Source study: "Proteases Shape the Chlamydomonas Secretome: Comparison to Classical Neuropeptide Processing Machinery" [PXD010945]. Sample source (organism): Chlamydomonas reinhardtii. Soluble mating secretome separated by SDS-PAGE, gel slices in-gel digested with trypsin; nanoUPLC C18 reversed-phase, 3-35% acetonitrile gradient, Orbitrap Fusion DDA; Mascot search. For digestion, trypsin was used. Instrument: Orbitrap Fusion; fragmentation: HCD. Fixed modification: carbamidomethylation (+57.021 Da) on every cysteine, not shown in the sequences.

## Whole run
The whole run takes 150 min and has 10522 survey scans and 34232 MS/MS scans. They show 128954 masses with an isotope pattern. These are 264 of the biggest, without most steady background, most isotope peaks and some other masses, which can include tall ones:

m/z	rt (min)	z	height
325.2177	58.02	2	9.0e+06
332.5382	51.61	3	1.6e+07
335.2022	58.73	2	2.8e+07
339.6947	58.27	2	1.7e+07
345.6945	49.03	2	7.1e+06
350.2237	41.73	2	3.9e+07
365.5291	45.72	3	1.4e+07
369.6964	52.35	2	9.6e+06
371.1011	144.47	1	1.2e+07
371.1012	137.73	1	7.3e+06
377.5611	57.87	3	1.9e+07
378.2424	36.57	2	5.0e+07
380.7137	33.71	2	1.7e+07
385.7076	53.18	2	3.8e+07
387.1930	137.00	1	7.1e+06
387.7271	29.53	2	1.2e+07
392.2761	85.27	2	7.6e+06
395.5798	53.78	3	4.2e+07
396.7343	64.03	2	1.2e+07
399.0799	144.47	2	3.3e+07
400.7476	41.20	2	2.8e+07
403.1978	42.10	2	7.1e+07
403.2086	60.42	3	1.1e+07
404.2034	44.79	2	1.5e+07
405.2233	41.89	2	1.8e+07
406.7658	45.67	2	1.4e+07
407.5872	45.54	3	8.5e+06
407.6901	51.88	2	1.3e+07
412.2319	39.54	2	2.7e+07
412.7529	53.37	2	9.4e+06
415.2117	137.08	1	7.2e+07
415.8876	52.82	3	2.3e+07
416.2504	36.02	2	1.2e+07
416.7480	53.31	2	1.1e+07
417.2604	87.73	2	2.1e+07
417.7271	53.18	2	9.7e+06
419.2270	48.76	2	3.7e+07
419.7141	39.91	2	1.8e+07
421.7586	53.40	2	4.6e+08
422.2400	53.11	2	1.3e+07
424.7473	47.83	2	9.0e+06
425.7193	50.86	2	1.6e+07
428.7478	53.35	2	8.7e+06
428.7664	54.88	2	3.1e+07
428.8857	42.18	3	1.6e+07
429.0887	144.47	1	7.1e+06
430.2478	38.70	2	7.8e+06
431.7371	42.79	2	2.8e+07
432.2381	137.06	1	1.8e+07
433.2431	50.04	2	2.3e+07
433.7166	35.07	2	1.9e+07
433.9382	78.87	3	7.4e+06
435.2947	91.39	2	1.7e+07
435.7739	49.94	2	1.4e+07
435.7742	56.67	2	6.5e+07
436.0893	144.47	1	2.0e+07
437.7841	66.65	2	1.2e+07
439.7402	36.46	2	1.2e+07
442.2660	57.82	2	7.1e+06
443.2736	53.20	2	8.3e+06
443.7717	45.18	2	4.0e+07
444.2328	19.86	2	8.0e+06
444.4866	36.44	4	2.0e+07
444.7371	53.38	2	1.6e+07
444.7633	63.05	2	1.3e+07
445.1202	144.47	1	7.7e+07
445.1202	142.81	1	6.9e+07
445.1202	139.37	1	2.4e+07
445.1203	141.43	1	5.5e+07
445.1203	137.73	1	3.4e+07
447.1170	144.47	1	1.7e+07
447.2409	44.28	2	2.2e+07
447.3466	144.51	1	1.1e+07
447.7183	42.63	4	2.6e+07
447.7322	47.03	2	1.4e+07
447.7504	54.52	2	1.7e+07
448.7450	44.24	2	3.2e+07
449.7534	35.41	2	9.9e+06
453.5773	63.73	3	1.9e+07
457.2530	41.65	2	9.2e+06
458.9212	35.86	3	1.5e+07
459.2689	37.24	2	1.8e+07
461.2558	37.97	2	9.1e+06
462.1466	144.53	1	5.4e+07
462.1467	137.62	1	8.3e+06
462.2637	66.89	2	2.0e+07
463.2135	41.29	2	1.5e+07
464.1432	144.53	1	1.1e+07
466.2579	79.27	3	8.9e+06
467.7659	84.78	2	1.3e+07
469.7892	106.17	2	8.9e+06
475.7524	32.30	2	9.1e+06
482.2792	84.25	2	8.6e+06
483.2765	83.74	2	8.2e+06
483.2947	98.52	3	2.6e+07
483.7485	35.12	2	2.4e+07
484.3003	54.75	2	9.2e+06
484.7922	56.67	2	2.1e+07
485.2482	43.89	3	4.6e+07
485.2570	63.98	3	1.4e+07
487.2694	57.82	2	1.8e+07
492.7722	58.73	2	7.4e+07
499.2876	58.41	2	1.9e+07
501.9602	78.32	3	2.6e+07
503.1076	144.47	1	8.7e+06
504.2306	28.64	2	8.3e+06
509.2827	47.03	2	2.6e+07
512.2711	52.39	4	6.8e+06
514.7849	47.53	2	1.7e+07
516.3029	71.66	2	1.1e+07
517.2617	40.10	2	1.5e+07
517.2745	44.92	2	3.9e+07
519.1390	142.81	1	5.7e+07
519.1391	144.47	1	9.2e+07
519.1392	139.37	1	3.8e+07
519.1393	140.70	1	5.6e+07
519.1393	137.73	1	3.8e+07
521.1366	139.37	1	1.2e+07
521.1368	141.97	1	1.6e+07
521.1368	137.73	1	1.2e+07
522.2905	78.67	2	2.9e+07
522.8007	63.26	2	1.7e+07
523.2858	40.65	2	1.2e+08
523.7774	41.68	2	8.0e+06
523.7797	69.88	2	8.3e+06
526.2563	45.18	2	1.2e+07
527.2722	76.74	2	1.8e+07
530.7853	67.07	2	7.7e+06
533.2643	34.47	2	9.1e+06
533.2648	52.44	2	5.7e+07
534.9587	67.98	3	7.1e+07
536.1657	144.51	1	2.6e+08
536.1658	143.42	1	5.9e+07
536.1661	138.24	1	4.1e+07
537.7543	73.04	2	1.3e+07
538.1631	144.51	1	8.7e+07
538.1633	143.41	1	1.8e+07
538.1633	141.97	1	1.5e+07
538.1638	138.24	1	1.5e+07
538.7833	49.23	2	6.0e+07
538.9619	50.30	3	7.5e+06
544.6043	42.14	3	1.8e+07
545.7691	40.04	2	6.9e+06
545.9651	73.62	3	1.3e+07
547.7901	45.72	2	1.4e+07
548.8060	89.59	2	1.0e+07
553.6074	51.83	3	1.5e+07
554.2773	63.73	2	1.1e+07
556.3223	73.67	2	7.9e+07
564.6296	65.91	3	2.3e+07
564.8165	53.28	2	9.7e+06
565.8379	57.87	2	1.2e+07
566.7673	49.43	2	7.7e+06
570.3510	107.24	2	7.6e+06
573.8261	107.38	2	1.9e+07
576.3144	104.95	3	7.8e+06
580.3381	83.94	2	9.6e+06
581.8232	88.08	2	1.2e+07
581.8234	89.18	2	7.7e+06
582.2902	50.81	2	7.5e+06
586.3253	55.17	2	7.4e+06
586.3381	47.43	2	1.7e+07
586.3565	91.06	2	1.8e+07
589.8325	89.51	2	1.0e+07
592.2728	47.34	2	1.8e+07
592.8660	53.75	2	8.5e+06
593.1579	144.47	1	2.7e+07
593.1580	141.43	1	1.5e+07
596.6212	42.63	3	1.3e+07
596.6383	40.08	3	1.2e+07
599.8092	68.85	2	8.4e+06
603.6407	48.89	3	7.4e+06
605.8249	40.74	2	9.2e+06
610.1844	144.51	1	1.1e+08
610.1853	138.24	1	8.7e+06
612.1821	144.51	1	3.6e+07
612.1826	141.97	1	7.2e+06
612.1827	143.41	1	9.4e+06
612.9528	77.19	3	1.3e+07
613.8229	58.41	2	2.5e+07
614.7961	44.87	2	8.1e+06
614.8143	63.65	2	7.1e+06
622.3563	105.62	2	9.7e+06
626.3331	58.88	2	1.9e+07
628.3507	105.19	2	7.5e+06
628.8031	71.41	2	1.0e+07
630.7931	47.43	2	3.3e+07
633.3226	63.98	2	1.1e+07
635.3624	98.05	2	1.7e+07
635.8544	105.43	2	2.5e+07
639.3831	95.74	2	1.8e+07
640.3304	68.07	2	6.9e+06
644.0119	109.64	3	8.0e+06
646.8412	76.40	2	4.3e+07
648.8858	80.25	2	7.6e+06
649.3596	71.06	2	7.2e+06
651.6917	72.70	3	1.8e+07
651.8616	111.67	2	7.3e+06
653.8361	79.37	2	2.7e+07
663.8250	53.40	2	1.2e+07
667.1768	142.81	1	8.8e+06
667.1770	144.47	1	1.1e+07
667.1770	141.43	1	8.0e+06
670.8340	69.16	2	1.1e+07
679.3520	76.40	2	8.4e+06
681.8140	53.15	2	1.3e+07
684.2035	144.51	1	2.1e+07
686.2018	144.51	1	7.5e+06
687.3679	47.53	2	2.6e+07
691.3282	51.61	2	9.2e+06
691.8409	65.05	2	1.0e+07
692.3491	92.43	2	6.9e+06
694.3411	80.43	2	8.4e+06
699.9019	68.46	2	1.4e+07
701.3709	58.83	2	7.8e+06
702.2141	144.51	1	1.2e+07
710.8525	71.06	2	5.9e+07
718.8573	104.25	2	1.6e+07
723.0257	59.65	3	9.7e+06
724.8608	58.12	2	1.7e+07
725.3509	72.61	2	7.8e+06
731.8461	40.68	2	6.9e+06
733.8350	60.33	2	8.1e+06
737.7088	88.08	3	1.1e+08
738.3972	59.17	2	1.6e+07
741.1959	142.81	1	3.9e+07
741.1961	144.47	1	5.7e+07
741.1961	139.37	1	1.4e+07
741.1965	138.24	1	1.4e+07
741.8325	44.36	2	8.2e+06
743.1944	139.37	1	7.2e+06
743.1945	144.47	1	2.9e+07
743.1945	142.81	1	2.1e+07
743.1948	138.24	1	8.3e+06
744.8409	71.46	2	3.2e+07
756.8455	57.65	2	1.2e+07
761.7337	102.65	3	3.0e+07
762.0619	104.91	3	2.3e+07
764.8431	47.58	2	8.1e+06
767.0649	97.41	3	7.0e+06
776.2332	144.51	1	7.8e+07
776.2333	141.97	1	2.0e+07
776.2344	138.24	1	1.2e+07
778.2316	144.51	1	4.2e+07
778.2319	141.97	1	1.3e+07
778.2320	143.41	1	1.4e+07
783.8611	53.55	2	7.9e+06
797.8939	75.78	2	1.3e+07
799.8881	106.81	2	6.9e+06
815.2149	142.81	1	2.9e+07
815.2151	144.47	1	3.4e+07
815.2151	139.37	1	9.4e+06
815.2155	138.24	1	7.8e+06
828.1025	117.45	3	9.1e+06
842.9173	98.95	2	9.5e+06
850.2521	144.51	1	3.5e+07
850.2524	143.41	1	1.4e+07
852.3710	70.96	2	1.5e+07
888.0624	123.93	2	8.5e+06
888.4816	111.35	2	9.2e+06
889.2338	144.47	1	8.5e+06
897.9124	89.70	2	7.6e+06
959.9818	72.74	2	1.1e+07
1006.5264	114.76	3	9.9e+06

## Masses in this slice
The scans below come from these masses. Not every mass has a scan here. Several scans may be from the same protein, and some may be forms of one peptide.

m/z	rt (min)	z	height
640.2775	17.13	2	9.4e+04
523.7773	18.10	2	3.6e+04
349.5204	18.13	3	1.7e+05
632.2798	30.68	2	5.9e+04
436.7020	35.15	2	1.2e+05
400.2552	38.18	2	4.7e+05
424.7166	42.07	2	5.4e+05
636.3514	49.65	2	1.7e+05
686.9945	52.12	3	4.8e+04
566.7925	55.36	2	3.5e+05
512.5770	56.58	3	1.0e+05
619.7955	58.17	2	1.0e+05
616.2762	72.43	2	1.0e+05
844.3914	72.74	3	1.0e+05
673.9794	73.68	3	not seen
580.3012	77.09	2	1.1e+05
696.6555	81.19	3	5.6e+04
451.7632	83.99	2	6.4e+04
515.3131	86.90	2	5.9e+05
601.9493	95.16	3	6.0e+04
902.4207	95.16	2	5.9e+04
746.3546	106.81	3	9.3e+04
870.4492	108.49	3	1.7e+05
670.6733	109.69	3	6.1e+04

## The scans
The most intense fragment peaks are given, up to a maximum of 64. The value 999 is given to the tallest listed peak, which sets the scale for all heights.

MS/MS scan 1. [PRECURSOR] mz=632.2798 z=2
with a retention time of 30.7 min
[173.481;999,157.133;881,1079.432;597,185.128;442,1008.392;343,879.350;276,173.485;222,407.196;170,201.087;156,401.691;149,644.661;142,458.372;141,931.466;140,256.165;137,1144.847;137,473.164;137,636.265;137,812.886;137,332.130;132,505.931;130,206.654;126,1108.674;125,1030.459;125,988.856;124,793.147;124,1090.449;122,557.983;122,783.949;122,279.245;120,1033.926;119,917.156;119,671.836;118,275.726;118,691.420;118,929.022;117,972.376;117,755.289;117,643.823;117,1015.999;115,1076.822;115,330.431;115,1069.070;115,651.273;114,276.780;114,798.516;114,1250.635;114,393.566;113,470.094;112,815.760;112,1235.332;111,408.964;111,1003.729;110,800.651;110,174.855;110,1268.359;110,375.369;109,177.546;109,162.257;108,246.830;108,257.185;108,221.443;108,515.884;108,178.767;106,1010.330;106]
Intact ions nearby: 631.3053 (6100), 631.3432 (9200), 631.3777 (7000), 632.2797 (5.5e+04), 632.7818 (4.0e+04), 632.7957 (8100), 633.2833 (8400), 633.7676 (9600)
Identified fragments: y3 +MEK (407.196); y5 +ND (636.265); y7 +NE (879.350); y8 +E (1008.392); y9 +A (1079.432); b2 +AL (185.128); b3 +A (256.165); a2 (157.133); internal NEND (473.164)
Rank 1: ALAENENDMEK (secure)

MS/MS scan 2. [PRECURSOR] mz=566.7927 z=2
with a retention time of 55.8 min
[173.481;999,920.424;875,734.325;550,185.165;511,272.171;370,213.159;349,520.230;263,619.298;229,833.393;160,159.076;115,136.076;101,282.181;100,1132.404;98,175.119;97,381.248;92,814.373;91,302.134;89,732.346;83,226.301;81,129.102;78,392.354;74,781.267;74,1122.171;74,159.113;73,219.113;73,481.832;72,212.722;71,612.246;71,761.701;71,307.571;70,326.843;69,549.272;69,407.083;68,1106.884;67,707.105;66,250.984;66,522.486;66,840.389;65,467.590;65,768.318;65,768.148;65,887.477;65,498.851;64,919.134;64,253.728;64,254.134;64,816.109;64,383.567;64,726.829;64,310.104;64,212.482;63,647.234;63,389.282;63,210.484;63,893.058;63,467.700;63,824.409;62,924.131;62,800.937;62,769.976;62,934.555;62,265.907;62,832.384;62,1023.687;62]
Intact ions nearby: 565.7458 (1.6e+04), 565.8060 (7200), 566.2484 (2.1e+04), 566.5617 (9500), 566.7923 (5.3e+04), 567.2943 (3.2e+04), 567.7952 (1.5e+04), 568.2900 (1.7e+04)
Identified fragments: y1 +R (175.119); y4 +ANC (520.230); y5 +V (619.298); y6 +D (734.325); y7 +V (833.393); y8 +S (920.424); b2 +VL (213.159); b3-H2O (282.181); b4-H2O (381.248); a2 (185.165); internal SVD (302.134)
Rank 1: VLSVDVANCR (secure)

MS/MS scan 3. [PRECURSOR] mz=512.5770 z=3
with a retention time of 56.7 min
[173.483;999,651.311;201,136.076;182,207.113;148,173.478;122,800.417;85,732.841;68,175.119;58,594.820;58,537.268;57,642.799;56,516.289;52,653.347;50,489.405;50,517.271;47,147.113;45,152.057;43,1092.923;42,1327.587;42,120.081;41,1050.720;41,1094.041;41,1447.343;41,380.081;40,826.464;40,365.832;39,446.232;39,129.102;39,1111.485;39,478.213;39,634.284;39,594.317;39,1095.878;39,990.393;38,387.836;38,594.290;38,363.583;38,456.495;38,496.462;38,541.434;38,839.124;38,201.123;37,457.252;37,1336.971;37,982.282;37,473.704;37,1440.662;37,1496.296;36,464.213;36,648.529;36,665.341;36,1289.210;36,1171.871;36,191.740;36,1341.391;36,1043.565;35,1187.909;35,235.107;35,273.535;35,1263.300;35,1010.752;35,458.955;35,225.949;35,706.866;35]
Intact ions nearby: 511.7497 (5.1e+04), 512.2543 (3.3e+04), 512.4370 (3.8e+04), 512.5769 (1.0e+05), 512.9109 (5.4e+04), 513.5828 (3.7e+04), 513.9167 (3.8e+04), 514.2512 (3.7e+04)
Identified fragments: y1 +R (175.119); y4 +NVQ (516.289); y5 +H (653.347); y6 +F (800.417); y7^2 +L (457.252); y8^2 +C (537.268); y9^2 +N (594.290); y10^2 +N (651.311); y11^2 +Y (732.841); b2 +AY (235.107); y10-NH3^2 (642.799); a2 (207.113); imm. F (120.081); imm. Y (136.076)
Rank 1: AYNNCLFHNVQR (secure)

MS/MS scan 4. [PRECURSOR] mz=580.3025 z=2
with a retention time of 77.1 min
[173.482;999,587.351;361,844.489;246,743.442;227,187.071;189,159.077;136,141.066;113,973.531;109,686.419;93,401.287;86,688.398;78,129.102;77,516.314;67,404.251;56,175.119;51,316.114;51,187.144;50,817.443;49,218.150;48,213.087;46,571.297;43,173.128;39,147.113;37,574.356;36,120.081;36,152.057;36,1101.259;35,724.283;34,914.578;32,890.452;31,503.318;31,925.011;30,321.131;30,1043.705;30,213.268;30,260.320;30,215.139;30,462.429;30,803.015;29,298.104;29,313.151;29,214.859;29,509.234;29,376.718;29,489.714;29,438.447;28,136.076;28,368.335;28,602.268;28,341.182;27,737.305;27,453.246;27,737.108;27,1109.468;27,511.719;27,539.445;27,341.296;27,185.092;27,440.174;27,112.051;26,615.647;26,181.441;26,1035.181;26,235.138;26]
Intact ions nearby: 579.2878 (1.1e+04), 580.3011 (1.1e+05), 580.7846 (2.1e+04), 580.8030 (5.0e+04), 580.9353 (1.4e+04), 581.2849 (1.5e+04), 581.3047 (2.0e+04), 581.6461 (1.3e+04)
Identified fragments: y1 +R (175.119); y3 +LL (401.287); y4 +D (516.314); y5 +A (587.351); y6 +V (686.419); y7 +G (743.442); y8 +T (844.489); y9 +E (973.531); b2 +GE (187.071); b3 +E (316.114); b3-H2O (298.104); a2 (159.077); p-H2O^2 (571.297)
Rank 1: GEETGVADLLR (secure)

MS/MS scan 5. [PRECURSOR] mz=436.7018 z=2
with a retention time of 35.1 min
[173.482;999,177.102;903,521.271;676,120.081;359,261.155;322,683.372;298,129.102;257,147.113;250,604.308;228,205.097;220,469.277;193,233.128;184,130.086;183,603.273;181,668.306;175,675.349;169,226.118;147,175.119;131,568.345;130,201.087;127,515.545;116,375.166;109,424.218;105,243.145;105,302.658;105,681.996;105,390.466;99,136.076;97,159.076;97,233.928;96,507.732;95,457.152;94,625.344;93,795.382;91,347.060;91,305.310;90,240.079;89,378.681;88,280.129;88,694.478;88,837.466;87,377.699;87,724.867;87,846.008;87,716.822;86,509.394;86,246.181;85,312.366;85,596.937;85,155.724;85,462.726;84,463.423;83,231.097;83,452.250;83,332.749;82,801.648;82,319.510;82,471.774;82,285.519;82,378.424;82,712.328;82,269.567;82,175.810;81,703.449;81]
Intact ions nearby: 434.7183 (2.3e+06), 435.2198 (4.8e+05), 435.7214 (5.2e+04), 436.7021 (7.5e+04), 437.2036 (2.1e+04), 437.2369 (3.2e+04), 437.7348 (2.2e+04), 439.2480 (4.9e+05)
Identified fragments: y1 +K (147.113); y2 +N (261.155); y3 +Y (424.218); y4 +P (521.271); y5 +M(ox) (668.306); b2 +GF (205.097); y1-H2O (129.102); y1-NH3 (130.086); y2-H2O (243.145); y5-CH4SO (604.308); a2 (177.102); internal PYN (375.166); imm. F (120.081); imm. Y (136.076)
Rank 1: GFM(ox)PYNK (secure)

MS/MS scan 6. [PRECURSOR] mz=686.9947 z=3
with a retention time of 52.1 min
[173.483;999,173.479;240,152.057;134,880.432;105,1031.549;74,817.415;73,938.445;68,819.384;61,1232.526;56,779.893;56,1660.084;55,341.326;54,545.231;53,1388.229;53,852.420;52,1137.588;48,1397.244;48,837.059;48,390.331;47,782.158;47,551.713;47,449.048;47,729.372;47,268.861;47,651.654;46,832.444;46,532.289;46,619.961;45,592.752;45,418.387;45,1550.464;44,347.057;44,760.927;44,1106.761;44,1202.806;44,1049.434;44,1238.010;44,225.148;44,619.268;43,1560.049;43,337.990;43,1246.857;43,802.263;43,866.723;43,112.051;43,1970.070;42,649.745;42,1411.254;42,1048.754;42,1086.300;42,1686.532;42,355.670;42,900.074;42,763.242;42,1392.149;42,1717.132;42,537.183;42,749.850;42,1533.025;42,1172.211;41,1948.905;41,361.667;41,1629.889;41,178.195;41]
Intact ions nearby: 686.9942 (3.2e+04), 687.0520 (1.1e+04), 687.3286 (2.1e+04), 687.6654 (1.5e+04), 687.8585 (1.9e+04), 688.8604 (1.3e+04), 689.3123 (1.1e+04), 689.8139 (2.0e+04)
Identified fragments: y7 (817.415); y9 +TL (1031.549); y13^2 (729.372); y14^2 +T (779.893); y17^2 +GGS (880.432)
Rank 1: (ac)-AADGGSTSTTHTLSANQELR (probable)

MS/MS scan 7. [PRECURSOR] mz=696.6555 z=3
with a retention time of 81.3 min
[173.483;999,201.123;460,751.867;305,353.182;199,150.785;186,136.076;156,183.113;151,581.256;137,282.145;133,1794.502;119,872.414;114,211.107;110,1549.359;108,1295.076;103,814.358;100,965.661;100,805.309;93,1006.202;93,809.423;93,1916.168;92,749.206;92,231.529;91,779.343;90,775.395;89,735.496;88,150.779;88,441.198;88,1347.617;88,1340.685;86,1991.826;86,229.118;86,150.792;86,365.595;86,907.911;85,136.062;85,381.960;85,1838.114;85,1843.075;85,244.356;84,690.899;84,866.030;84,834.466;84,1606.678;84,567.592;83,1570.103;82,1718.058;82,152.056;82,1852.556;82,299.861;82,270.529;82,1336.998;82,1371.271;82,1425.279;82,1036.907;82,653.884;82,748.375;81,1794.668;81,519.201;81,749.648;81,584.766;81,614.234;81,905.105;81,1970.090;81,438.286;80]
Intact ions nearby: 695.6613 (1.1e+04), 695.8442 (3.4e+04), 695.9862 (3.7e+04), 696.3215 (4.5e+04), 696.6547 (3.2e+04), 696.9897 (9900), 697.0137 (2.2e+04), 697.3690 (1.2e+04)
Identified fragments: no ion series assigned
Rank 1: none found

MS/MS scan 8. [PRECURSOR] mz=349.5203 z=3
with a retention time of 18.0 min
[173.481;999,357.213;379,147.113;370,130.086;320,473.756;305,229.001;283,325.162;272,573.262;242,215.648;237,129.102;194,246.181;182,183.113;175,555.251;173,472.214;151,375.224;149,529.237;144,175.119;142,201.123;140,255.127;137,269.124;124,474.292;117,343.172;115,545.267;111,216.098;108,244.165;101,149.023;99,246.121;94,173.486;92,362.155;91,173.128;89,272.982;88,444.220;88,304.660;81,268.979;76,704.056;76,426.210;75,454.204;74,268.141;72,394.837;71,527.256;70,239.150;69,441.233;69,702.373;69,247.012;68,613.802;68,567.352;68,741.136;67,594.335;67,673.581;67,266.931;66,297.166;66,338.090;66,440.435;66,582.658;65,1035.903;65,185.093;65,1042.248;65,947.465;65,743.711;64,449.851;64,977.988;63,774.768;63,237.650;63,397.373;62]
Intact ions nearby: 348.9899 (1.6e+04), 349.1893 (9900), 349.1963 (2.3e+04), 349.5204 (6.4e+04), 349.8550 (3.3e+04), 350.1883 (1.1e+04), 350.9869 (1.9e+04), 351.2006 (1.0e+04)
Identified fragments: y1 +K (147.113); y2 +V (246.181); y3 +E (375.224); y4 +V (474.292); y4^2 (237.650); b3 +ERG (343.172); b4 +E (472.214); b5 +T (573.262); y1-H2O (129.102); y1-NH3 (130.086); y3-H2O (357.213); b2-H2O (268.141); b2-NH3 (269.124); b3-H2O (325.162); b4-H2O (454.204); b5-H2O (555.251); a4 (444.220); a5 (545.267)
Rank 1: ERGETVEVK (secure)

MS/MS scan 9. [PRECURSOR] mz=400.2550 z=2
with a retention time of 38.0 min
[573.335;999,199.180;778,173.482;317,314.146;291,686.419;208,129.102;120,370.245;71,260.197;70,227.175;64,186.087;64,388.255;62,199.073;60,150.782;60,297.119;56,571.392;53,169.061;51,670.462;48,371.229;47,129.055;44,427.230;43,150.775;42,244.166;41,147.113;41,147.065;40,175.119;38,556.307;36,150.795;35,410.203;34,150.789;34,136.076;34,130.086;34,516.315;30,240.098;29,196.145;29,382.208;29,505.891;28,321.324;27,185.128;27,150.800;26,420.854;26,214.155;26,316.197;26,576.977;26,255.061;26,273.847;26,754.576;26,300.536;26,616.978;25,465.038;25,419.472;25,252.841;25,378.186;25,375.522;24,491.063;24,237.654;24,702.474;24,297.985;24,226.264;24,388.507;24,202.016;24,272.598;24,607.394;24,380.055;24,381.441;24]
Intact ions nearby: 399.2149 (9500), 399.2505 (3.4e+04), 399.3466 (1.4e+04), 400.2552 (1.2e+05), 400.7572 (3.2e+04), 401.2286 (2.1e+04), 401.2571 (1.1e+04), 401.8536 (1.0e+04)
Identified fragments: y1 +K (147.113); y2 +I (260.197); y3 +Q (388.255); y4 +Q (516.315); y5 +G (573.335); y6 +I (686.419); b2 +LI (227.175); y1-H2O (129.102); y1-NH3 (130.086); y3-H2O (370.245); y3-NH3 (371.229); y5-NH3 (556.307); a2 (199.180); internal GQ (186.087); internal GQQ (314.146); internal IGQQ (427.230)
Rank 1: LIGQQIK (secure)

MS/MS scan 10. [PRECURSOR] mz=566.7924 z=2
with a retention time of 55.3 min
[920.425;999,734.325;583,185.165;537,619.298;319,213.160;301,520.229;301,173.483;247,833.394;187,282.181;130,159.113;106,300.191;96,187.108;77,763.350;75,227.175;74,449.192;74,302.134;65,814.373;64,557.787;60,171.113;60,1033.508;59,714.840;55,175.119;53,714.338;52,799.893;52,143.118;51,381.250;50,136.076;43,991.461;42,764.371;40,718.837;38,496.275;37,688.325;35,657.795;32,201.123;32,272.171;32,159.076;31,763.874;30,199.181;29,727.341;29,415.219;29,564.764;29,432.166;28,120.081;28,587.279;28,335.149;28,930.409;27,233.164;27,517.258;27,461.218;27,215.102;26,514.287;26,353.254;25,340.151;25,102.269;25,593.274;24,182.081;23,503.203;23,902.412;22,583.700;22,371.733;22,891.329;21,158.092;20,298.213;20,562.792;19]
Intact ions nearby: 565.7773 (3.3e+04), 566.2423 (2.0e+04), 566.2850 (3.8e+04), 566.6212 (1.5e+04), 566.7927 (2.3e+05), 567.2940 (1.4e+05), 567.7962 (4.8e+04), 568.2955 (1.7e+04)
Same precursor as scan 2. Recurring here: scan 2's b2, y1, y4, y5, y6, y7 and y8.
Identified fragments: y1 +R (175.119); y2 +C (335.149); y3 +N (449.192); y4 +A (520.229); y5 +V (619.298); y6 +D (734.325); y7 +V (833.394); y8 +S (920.425); y9 +L (1033.508); y9^2 (517.258); b2 +VL (213.160); b3 +S (300.191); b5 +VD (514.287); y1-NH3 (158.092); y3-NH3 (432.166); y4-NH3 (503.203); y8-H2O (902.412); b3-H2O (282.181); b4-H2O (381.250); b5-H2O (496.275); a2 (185.165); p-H2O^2 (557.787); internal VA-CO (143.118); internal SV-CO (159.113); internal VA (171.113); internal SV (187.108); internal LS (201.123); internal VD (215.102); internal SVD (302.134); internal LSVD (415.219)
Rank 1: VLSVDVANCR (secure)

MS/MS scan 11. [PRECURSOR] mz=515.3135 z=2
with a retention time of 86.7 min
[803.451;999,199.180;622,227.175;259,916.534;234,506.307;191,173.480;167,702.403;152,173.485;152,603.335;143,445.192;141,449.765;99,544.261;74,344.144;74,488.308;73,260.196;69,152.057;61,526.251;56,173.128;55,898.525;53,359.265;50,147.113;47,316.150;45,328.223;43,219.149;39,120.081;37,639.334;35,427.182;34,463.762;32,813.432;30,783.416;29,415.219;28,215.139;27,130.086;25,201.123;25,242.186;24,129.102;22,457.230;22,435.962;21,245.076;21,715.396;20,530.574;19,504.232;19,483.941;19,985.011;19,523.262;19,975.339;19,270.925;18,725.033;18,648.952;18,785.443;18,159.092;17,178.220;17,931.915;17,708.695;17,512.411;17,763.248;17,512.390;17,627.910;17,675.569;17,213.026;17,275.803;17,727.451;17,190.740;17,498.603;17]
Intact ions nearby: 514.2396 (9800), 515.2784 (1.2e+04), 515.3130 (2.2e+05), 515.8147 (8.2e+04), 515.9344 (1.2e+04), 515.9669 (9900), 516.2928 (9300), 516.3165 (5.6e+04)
Identified fragments: y1 +K (147.113); y2 +L (260.196); y3 +V (359.265); y4 +E (488.308); y5 +D (603.335); y6 +V (702.403); y7 +T (803.451); y8 +L (916.534); b2 +IL (227.175); b3 +T (328.223); y1-H2O (129.102); y1-NH3 (130.086); y2-H2O (242.186); y7-H2O (785.443); y8-H2O (898.525); y8-H2O^2 (449.765); a2 (199.180); p-H2O^2 (506.307); internal TV-CO (173.128); internal TV (201.123); internal LT (215.139); internal DE (245.076); internal TVD (316.150); internal VDE (344.144); internal TVDE (445.192); internal DEVL (457.230)
Rank 1: ILTVDEVLK (secure)

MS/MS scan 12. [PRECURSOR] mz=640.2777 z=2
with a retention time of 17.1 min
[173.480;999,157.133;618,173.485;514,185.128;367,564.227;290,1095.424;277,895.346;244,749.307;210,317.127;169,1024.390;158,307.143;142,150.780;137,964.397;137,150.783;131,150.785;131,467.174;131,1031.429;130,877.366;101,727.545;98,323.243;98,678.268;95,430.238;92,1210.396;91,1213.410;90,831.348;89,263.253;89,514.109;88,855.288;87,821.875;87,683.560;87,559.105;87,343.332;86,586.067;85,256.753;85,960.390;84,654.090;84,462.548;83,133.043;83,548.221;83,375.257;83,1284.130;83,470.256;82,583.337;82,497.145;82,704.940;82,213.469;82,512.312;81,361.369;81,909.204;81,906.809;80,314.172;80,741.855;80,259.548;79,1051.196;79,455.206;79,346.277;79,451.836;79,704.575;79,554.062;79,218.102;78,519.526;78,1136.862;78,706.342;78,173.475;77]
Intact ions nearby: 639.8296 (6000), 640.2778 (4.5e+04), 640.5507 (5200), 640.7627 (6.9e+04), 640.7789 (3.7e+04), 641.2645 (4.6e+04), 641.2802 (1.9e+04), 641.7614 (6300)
Compared with scan 1, the neutral mass is about 16.00 Da heavier. Recurring here: scan 1's b2. Shifted by that mass: scan 1's y7 to 895.346, y8 to 1024.390, y9 to 1095.424.
Identified fragments: y7 (895.346); y8 +E (1024.390); y9 +A (1095.424); y9^2 (548.221); b2 +AL (185.128); y7-CH4SO (831.348); y8-CH4SO (960.390); y9-CH4SO (1031.429); a2 (157.133)
Rank 1: ALAENENDM(ox)EK (probable)
Likely co-fragmented peptide: VGCSQANPCCK/2 at m/z 640.76, with y2 (307.143); b3 (317.127); y3 (467.174); y4 (564.227); y5 (678.268); y6 (749.307); y7 (877.366); y8 (964.397)

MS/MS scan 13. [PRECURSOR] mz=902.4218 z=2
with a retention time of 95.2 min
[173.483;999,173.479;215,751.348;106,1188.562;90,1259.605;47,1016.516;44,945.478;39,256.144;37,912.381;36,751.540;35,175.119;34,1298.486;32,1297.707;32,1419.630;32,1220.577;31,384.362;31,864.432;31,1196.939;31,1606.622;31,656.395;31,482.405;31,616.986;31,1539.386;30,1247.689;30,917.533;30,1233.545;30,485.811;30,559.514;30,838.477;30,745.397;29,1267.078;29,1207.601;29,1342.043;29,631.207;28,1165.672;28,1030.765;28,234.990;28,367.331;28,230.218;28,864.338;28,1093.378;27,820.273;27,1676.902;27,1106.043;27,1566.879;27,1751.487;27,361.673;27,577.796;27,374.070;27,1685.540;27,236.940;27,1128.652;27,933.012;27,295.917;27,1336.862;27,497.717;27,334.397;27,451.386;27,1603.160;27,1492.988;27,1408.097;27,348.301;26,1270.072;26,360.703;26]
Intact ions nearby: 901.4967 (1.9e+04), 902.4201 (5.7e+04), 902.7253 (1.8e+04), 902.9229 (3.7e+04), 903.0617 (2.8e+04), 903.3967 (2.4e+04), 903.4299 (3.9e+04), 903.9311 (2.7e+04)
Identified fragments: y1 +R (175.119); y6 (745.397); y8 +EA (945.478); y9 +A (1016.516); y11 +GD (1188.562); y12 +A (1259.605); y13 +C (1419.630)
Rank 1: ALAECAGDAEAAAEWLR (probable)

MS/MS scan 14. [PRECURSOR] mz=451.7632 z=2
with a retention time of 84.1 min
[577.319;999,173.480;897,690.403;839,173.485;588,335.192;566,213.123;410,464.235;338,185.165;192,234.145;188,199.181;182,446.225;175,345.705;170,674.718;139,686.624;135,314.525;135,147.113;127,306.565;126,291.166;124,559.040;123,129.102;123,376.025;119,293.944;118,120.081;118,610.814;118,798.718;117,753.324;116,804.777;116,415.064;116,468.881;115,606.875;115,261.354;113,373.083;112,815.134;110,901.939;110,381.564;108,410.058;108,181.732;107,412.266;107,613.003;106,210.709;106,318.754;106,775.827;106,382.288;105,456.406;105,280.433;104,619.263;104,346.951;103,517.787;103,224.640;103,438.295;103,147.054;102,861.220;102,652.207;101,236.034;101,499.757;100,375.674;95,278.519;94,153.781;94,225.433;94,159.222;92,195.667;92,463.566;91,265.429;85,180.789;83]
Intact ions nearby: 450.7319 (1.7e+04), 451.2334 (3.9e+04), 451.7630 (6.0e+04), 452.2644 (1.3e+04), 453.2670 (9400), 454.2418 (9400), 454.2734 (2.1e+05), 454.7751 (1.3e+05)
Identified fragments: y1 +K (147.113); y2 +S (234.145); y3 +T (335.192); y4 +E (464.235); y5 +L (577.319); y6 +L (690.403); y6^2 (345.705); b2 +(ac)-AV (213.123); y1-H2O (129.102); y4-H2O (446.225)
Rank 1: (ac)-AVLLETSK (secure)

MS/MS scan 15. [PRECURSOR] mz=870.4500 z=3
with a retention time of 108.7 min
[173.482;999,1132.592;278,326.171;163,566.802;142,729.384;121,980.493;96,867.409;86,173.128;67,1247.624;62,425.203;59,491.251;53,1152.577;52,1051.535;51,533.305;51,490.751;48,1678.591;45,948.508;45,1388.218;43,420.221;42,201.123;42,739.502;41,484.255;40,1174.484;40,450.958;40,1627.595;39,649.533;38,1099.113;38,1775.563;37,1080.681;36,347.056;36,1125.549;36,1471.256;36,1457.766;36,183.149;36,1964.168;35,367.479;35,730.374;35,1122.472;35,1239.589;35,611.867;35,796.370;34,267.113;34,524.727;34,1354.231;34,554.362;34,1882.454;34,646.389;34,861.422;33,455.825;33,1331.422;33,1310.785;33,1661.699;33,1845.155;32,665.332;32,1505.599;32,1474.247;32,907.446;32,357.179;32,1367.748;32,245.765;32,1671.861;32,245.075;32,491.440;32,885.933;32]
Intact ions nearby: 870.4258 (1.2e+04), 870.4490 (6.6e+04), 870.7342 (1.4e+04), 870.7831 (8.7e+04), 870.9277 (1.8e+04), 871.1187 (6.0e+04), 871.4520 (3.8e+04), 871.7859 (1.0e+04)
Identified fragments: y4 (420.221); y5 +L (533.305); y6 +L (646.389); y9 +SNT (948.508); y11 +PS (1132.592); y11^2 (566.802); y12 +D (1247.624); y14 +PL (1457.766); y14^2 (729.384); b7 (796.370); b8 +A (867.409); b9 +I (980.493); b9^2 (490.751); b10 +A (1051.535); b11 +T (1152.577); b8-H2O^2 (425.203); b14-H2O^2 (730.374); internal PLD (326.171); b9^2 iso1 (491.251)
Rank 1: GHTNWVTAIATPLDPSSNTLLSASR (probable)

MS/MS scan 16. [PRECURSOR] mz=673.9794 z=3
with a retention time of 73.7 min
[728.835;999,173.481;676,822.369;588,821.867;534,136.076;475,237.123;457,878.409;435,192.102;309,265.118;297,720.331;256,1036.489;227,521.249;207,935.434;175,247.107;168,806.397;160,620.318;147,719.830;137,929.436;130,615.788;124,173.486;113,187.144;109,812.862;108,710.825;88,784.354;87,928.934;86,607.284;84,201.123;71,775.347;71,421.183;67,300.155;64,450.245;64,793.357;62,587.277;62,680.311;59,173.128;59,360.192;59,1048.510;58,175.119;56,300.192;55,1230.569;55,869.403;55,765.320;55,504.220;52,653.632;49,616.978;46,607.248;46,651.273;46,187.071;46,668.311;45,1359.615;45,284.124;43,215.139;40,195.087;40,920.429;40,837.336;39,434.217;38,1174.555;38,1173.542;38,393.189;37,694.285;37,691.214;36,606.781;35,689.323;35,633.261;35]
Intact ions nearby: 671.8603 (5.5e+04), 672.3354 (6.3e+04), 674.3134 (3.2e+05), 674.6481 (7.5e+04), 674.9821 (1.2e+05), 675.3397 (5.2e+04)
Identified fragments: y1 +R (175.119); y3 +CV (434.217); y4 +S (521.249); y5 +V (620.318); y6 +W (806.397); y7 +E (935.434); y8 +T (1036.489); y9 +H (1173.542); y9^2 (587.277); y10 +G (1230.569); y10^2 (615.788); y11 +E (1359.615); y11^2 (680.311); y12^2 +P (728.835); y13^2 +E (793.357); y14^2 +G (821.867); y15^2 +I (878.409); y16^2 +T (928.934); b2 +YT (265.118); y4-NH3 (504.220); y10-H2O^2 (606.781); y12-H2O^2 (719.830); y13-H2O^2 (784.354); y14-H2O^2 (812.862); y15-H2O^2 (869.403); b2-H2O (247.107); b3-H2O (360.192); a2 (237.123); internal GE (187.071); internal TI-CO (187.144); internal GH (195.087); internal TI (215.139); internal GEP (284.124); internal IGE (300.155); internal PEGH (421.183); internal PEGHTE (651.273); imm. Y (136.076); y14^2 iso1 (822.369); y16^2 iso1 (929.436); y9 iso1 (1174.555)
Rank 1: YTIGEPEGHTEWVSCVR (secure)

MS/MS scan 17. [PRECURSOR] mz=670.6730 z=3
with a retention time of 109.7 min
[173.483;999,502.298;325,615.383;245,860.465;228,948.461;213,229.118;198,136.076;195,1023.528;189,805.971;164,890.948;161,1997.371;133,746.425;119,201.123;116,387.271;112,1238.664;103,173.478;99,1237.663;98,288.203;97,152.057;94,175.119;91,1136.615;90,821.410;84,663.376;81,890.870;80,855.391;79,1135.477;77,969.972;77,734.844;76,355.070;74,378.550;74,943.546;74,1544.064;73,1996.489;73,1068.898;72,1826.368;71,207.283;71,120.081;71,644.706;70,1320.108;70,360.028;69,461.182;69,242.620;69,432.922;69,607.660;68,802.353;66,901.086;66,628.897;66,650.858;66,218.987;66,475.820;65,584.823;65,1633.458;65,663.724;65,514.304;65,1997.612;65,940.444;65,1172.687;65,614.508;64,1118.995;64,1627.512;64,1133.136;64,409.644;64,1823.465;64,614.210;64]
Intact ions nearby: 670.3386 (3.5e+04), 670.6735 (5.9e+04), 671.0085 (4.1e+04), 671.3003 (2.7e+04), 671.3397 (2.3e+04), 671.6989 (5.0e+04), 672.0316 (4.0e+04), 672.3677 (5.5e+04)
Identified fragments: y1 +R (175.119); y2 +L (288.203); y3 +V (387.271); y4 +D (502.298); y5 +I (615.383); y6 +M (746.425); y7 +N (860.465); y8 +Y (1023.528); y9 +L (1136.615); y10 +T (1237.663); y15^2 (890.948); y16^2 +D (948.461); b2 +ID (229.118); b8-H2O (855.391); a2 (201.123); imm. Y (136.076); y10 iso1 (1238.664)
Rank 1: IDANDDKTLYNMIDVLR as its M+1 isotope (secure)

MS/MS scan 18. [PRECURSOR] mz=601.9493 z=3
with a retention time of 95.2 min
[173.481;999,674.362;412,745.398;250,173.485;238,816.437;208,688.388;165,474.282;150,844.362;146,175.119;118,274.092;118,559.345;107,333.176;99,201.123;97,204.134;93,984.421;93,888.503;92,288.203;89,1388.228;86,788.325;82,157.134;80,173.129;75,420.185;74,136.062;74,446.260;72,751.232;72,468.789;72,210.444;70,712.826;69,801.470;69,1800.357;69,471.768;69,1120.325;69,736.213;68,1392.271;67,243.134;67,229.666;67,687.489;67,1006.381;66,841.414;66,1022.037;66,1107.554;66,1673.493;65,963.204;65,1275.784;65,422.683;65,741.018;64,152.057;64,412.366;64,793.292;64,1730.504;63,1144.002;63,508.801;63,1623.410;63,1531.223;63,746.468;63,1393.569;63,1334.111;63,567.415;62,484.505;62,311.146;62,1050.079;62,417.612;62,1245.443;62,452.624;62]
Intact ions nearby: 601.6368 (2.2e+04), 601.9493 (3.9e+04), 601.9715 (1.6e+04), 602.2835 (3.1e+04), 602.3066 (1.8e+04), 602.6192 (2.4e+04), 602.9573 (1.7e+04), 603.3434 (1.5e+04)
Identified fragments: y1 +R (175.119); y2 +L (288.203); y3 +W (474.282); y5 +AE (674.362); y6 +A (745.398); y7 +A (816.437); b8 (788.325); a2 (157.134)
Rank 1: ALAECAGDAEAAAEWLR (probable)

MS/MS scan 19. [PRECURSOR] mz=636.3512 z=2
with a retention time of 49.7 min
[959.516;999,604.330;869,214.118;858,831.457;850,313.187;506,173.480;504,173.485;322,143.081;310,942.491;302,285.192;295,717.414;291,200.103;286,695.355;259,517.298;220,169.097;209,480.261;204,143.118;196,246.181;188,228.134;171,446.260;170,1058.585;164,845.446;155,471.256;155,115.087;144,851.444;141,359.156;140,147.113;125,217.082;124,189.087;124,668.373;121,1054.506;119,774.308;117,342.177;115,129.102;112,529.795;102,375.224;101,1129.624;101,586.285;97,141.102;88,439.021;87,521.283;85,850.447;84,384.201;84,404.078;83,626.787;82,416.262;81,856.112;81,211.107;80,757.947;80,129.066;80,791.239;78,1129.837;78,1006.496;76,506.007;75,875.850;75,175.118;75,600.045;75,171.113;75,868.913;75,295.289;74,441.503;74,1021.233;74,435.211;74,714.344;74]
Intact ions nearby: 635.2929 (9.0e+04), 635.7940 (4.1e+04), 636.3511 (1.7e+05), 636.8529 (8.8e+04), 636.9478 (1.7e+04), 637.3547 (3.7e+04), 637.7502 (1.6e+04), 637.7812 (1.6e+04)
Identified fragments: y1 +K (147.113); y2 +V (246.181); y3 +E (375.224); y4 +A (446.260); y5 +A (517.298); y6 +S (604.330); y7 +I (717.414); y8 +N (831.457); y9 +Q (959.516); y9^2 (480.261); y10 +V (1058.585); y10^2 (529.795); y11 +A (1129.624); b2 +AA (143.081); b3 +A (214.118); b4 +V (313.187); b7 +QNI (668.373); y1-H2O (129.102); y9-NH3 (942.491); y9-H2O^2 (471.256); y10-NH3^2 (521.283); a2 (115.087); a4 (285.192); internal AV-CO (143.118); internal AV (171.113); internal VQ (228.134); internal VQN (342.177); internal SAAE (359.156)
Rank 1: AAAVQNISAAEVK (secure)

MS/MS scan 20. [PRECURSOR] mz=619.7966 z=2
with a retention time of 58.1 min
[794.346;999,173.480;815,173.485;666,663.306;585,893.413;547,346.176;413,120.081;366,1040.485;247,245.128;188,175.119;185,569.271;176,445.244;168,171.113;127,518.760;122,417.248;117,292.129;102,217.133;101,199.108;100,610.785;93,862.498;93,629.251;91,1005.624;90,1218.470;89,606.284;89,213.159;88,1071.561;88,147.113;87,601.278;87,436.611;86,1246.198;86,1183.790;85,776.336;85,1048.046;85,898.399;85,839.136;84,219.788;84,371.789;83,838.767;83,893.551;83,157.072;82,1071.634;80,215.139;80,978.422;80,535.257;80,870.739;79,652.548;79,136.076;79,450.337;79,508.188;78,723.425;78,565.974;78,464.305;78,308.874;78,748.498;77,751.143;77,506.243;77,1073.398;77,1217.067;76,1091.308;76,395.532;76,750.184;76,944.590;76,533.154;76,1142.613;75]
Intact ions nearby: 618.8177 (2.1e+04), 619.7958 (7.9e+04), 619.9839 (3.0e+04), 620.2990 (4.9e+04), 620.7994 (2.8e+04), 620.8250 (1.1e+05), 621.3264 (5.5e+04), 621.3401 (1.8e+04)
Identified fragments: y1 +R (175.119); y6 (606.284); y7 +G (663.306); y8 +M (794.346); y9 +V (893.413); y10 +F (1040.485); y11^2 +P (569.271); b2 +TP (199.108); b3 +F (346.176); b4 +V (445.244); y8-H2O (776.336); a2 (171.113); a4 (417.248); p-H2O^2 (610.785); internal PF-CO (217.133); internal PF (245.128); imm. F (120.081)
Rank 1: TPFVMGTTGGDR (secure)

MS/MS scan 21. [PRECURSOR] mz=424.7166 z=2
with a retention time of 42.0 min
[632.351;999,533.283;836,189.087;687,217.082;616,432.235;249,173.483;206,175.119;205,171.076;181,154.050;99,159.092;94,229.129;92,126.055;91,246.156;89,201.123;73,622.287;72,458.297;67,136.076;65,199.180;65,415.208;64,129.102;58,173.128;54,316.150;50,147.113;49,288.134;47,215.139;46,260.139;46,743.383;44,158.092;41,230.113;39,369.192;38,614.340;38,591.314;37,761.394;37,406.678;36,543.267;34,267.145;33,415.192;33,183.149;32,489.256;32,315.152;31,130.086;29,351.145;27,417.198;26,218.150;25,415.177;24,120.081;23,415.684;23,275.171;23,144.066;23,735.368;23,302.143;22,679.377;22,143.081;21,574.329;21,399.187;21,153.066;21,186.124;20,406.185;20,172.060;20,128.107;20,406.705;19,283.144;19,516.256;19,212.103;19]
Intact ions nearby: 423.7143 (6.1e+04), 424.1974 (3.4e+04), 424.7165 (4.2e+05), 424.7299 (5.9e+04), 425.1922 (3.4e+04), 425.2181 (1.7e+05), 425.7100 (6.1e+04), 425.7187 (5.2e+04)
Identified fragments: y1 +R (175.119); y2 +A (246.156); y3 +W (432.235); y4 +T (533.283); y4^2 (267.145); y5 +V (632.351); y6 +E (761.394); b2 +SE (217.082); b3 +V (316.150); b4 +T (417.198); y1-NH3 (158.092); y2-NH3 (229.129); y3-NH3 (415.208); y4-NH3 (516.256); y5-H2O (614.340); y6-H2O (743.383); b4-H2O (399.187); a2 (189.087); internal VT-CO (173.128); internal VT (201.123); internal TW-CO (260.139); internal TW (288.134); imm. W (159.092)
Rank 1: SEVTWAR (secure)

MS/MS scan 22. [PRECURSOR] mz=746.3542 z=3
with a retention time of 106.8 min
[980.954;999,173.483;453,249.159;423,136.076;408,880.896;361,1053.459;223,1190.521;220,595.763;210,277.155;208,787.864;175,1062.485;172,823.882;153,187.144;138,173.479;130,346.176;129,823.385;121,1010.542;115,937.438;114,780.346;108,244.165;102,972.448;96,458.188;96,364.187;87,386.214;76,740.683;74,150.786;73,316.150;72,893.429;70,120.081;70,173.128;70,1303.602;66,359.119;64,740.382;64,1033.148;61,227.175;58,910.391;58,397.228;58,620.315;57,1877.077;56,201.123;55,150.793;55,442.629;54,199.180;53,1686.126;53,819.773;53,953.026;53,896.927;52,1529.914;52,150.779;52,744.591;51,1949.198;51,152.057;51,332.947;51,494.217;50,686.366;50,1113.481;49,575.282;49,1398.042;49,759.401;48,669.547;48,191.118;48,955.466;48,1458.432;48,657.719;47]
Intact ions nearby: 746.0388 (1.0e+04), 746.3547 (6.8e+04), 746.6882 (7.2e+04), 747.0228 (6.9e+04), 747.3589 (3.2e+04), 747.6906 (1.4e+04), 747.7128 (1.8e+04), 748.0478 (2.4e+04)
Identified fragments: y3 +PNR (386.214); y5 +FS (620.315); y6 +C (780.346); y7 +L (893.429); y8 +C (1053.459); y9 +H (1190.521); y9^2 (595.763); y10 +I (1303.602); y13^2 +GDV (787.864); y14^2 +A (823.385); y15^2 +D (880.896); y16^2 +L (937.438); y17^2 +S (980.954); y18^2 +Y (1062.485); b2 +LY (277.155); b3 +S (364.187); y17-NH3^2 (972.448); b3-H2O (346.176); a2 (249.159); p-NH3^3 (740.683); internal SL-CO (173.128); internal SL (201.123); internal SLD (316.150); internal DAGD (359.119); imm. F (120.081); imm. Y (136.076); y14^2 iso1 (823.882)
Rank 1: LYSLDAGDVIHCLCFSPNR (secure)

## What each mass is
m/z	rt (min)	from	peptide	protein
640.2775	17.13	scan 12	ALAENENDM(ox)EK	PETs
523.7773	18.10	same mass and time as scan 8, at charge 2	ERGETVEVK	S1 motif domain-containing protein (A8J2S3)
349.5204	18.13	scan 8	ERGETVEVK	S1 motif domain-containing protein (A8J2S3)
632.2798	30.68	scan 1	ALAENENDMEK	PETs
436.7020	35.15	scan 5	GFM(ox)PYNK	S1 motif domain-containing protein (A8J2S3)
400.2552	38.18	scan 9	LIGQQIK	S1 motif domain-containing protein (A8J2S3)
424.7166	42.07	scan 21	SEVTWAR	S1 motif domain-containing protein (A8J2S3)
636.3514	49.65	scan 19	AAAVQNISAAEVK	PETs
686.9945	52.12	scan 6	(ac)-AADGGSTSTTHTLSANQELR	Protein CLP1 homolog (A0A2K3DYJ8)
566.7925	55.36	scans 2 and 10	VLSVDVANCR	S1 motif domain-containing protein (A8J2S3)
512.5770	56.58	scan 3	AYNNCLFHNVQR	Peptidyl-prolyl cis-trans isomerase (A0A2K3D8L7)
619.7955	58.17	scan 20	TPFVMGTTGGDR	4-hydroxy-tetrahydrodipicolinate reductase (A0A2K3CYH1)
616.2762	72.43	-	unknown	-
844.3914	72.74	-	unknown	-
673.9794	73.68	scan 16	YTIGEPEGHTEWVSCVR	GBLP
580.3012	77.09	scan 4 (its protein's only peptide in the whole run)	GEETGVADLLR	Metallo-beta-lactamase domain-containing protein (A8II58) (rests on one peptide)
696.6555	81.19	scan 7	unknown	-
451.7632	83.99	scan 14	(ac)-AVLLETSK	Peptidyl-prolyl cis-trans isomerase (A0A2K3D8L7)
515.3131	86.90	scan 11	ILTVDEVLK	S1 motif domain-containing protein (A8J2S3)
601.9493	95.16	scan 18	ALAECAGDAEAAAEWLR	PETs
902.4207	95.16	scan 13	ALAECAGDAEAAAEWLR	PETs
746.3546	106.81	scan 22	LYSLDAGDVIHCLCFSPNR	GBLP
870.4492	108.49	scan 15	GHTNWVTAIATPLDPSSNTLLSASR	GBLP
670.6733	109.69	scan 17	IDANDDKTLYNMIDVLR as its M+1 isotope	4-hydroxy-tetrahydrodipicolinate reductase (A0A2K3CYH1)

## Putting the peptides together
- Scans 1, 12, 13, 18 and 19: 3 peptides of Polyprotein of EF-Ts, chloroplastic (PETs, A8J637). These scans cover residues 554-566, 582-598 and 820-830 of its 1013 residues.
- Scans 2, 5, 8, 9, 10, 11 and 21: 6 peptides of S1 motif domain-containing protein (CHLRE_03g148950v5, A8J2S3). These scans cover residues 89-97, 115-121, 138-144, 208-223 and 232-241 of its 360 residues.
- Scans 3 and 14: 2 peptides of Peptidyl-prolyl cis-trans isomerase (CHLRE_11g479850v5, A0A2K3D8L7). These scans cover residues 2-9 and 36-47 of its 604 residues.
- Scans 15, 16 and 22: 3 peptides of Small ribosomal subunit protein RACK1 (GBLP, P25387). These scans cover residues 13-37, 141-157 and 229-247 of its 318 residues.
- Scans 17 and 20: 2 peptides of 4-hydroxy-tetrahydrodipicolinate reductase (CHLRE_14g627850v5, A0A2K3CYH1). These scans cover residues 128-139 and 288-304 of its 309 residues.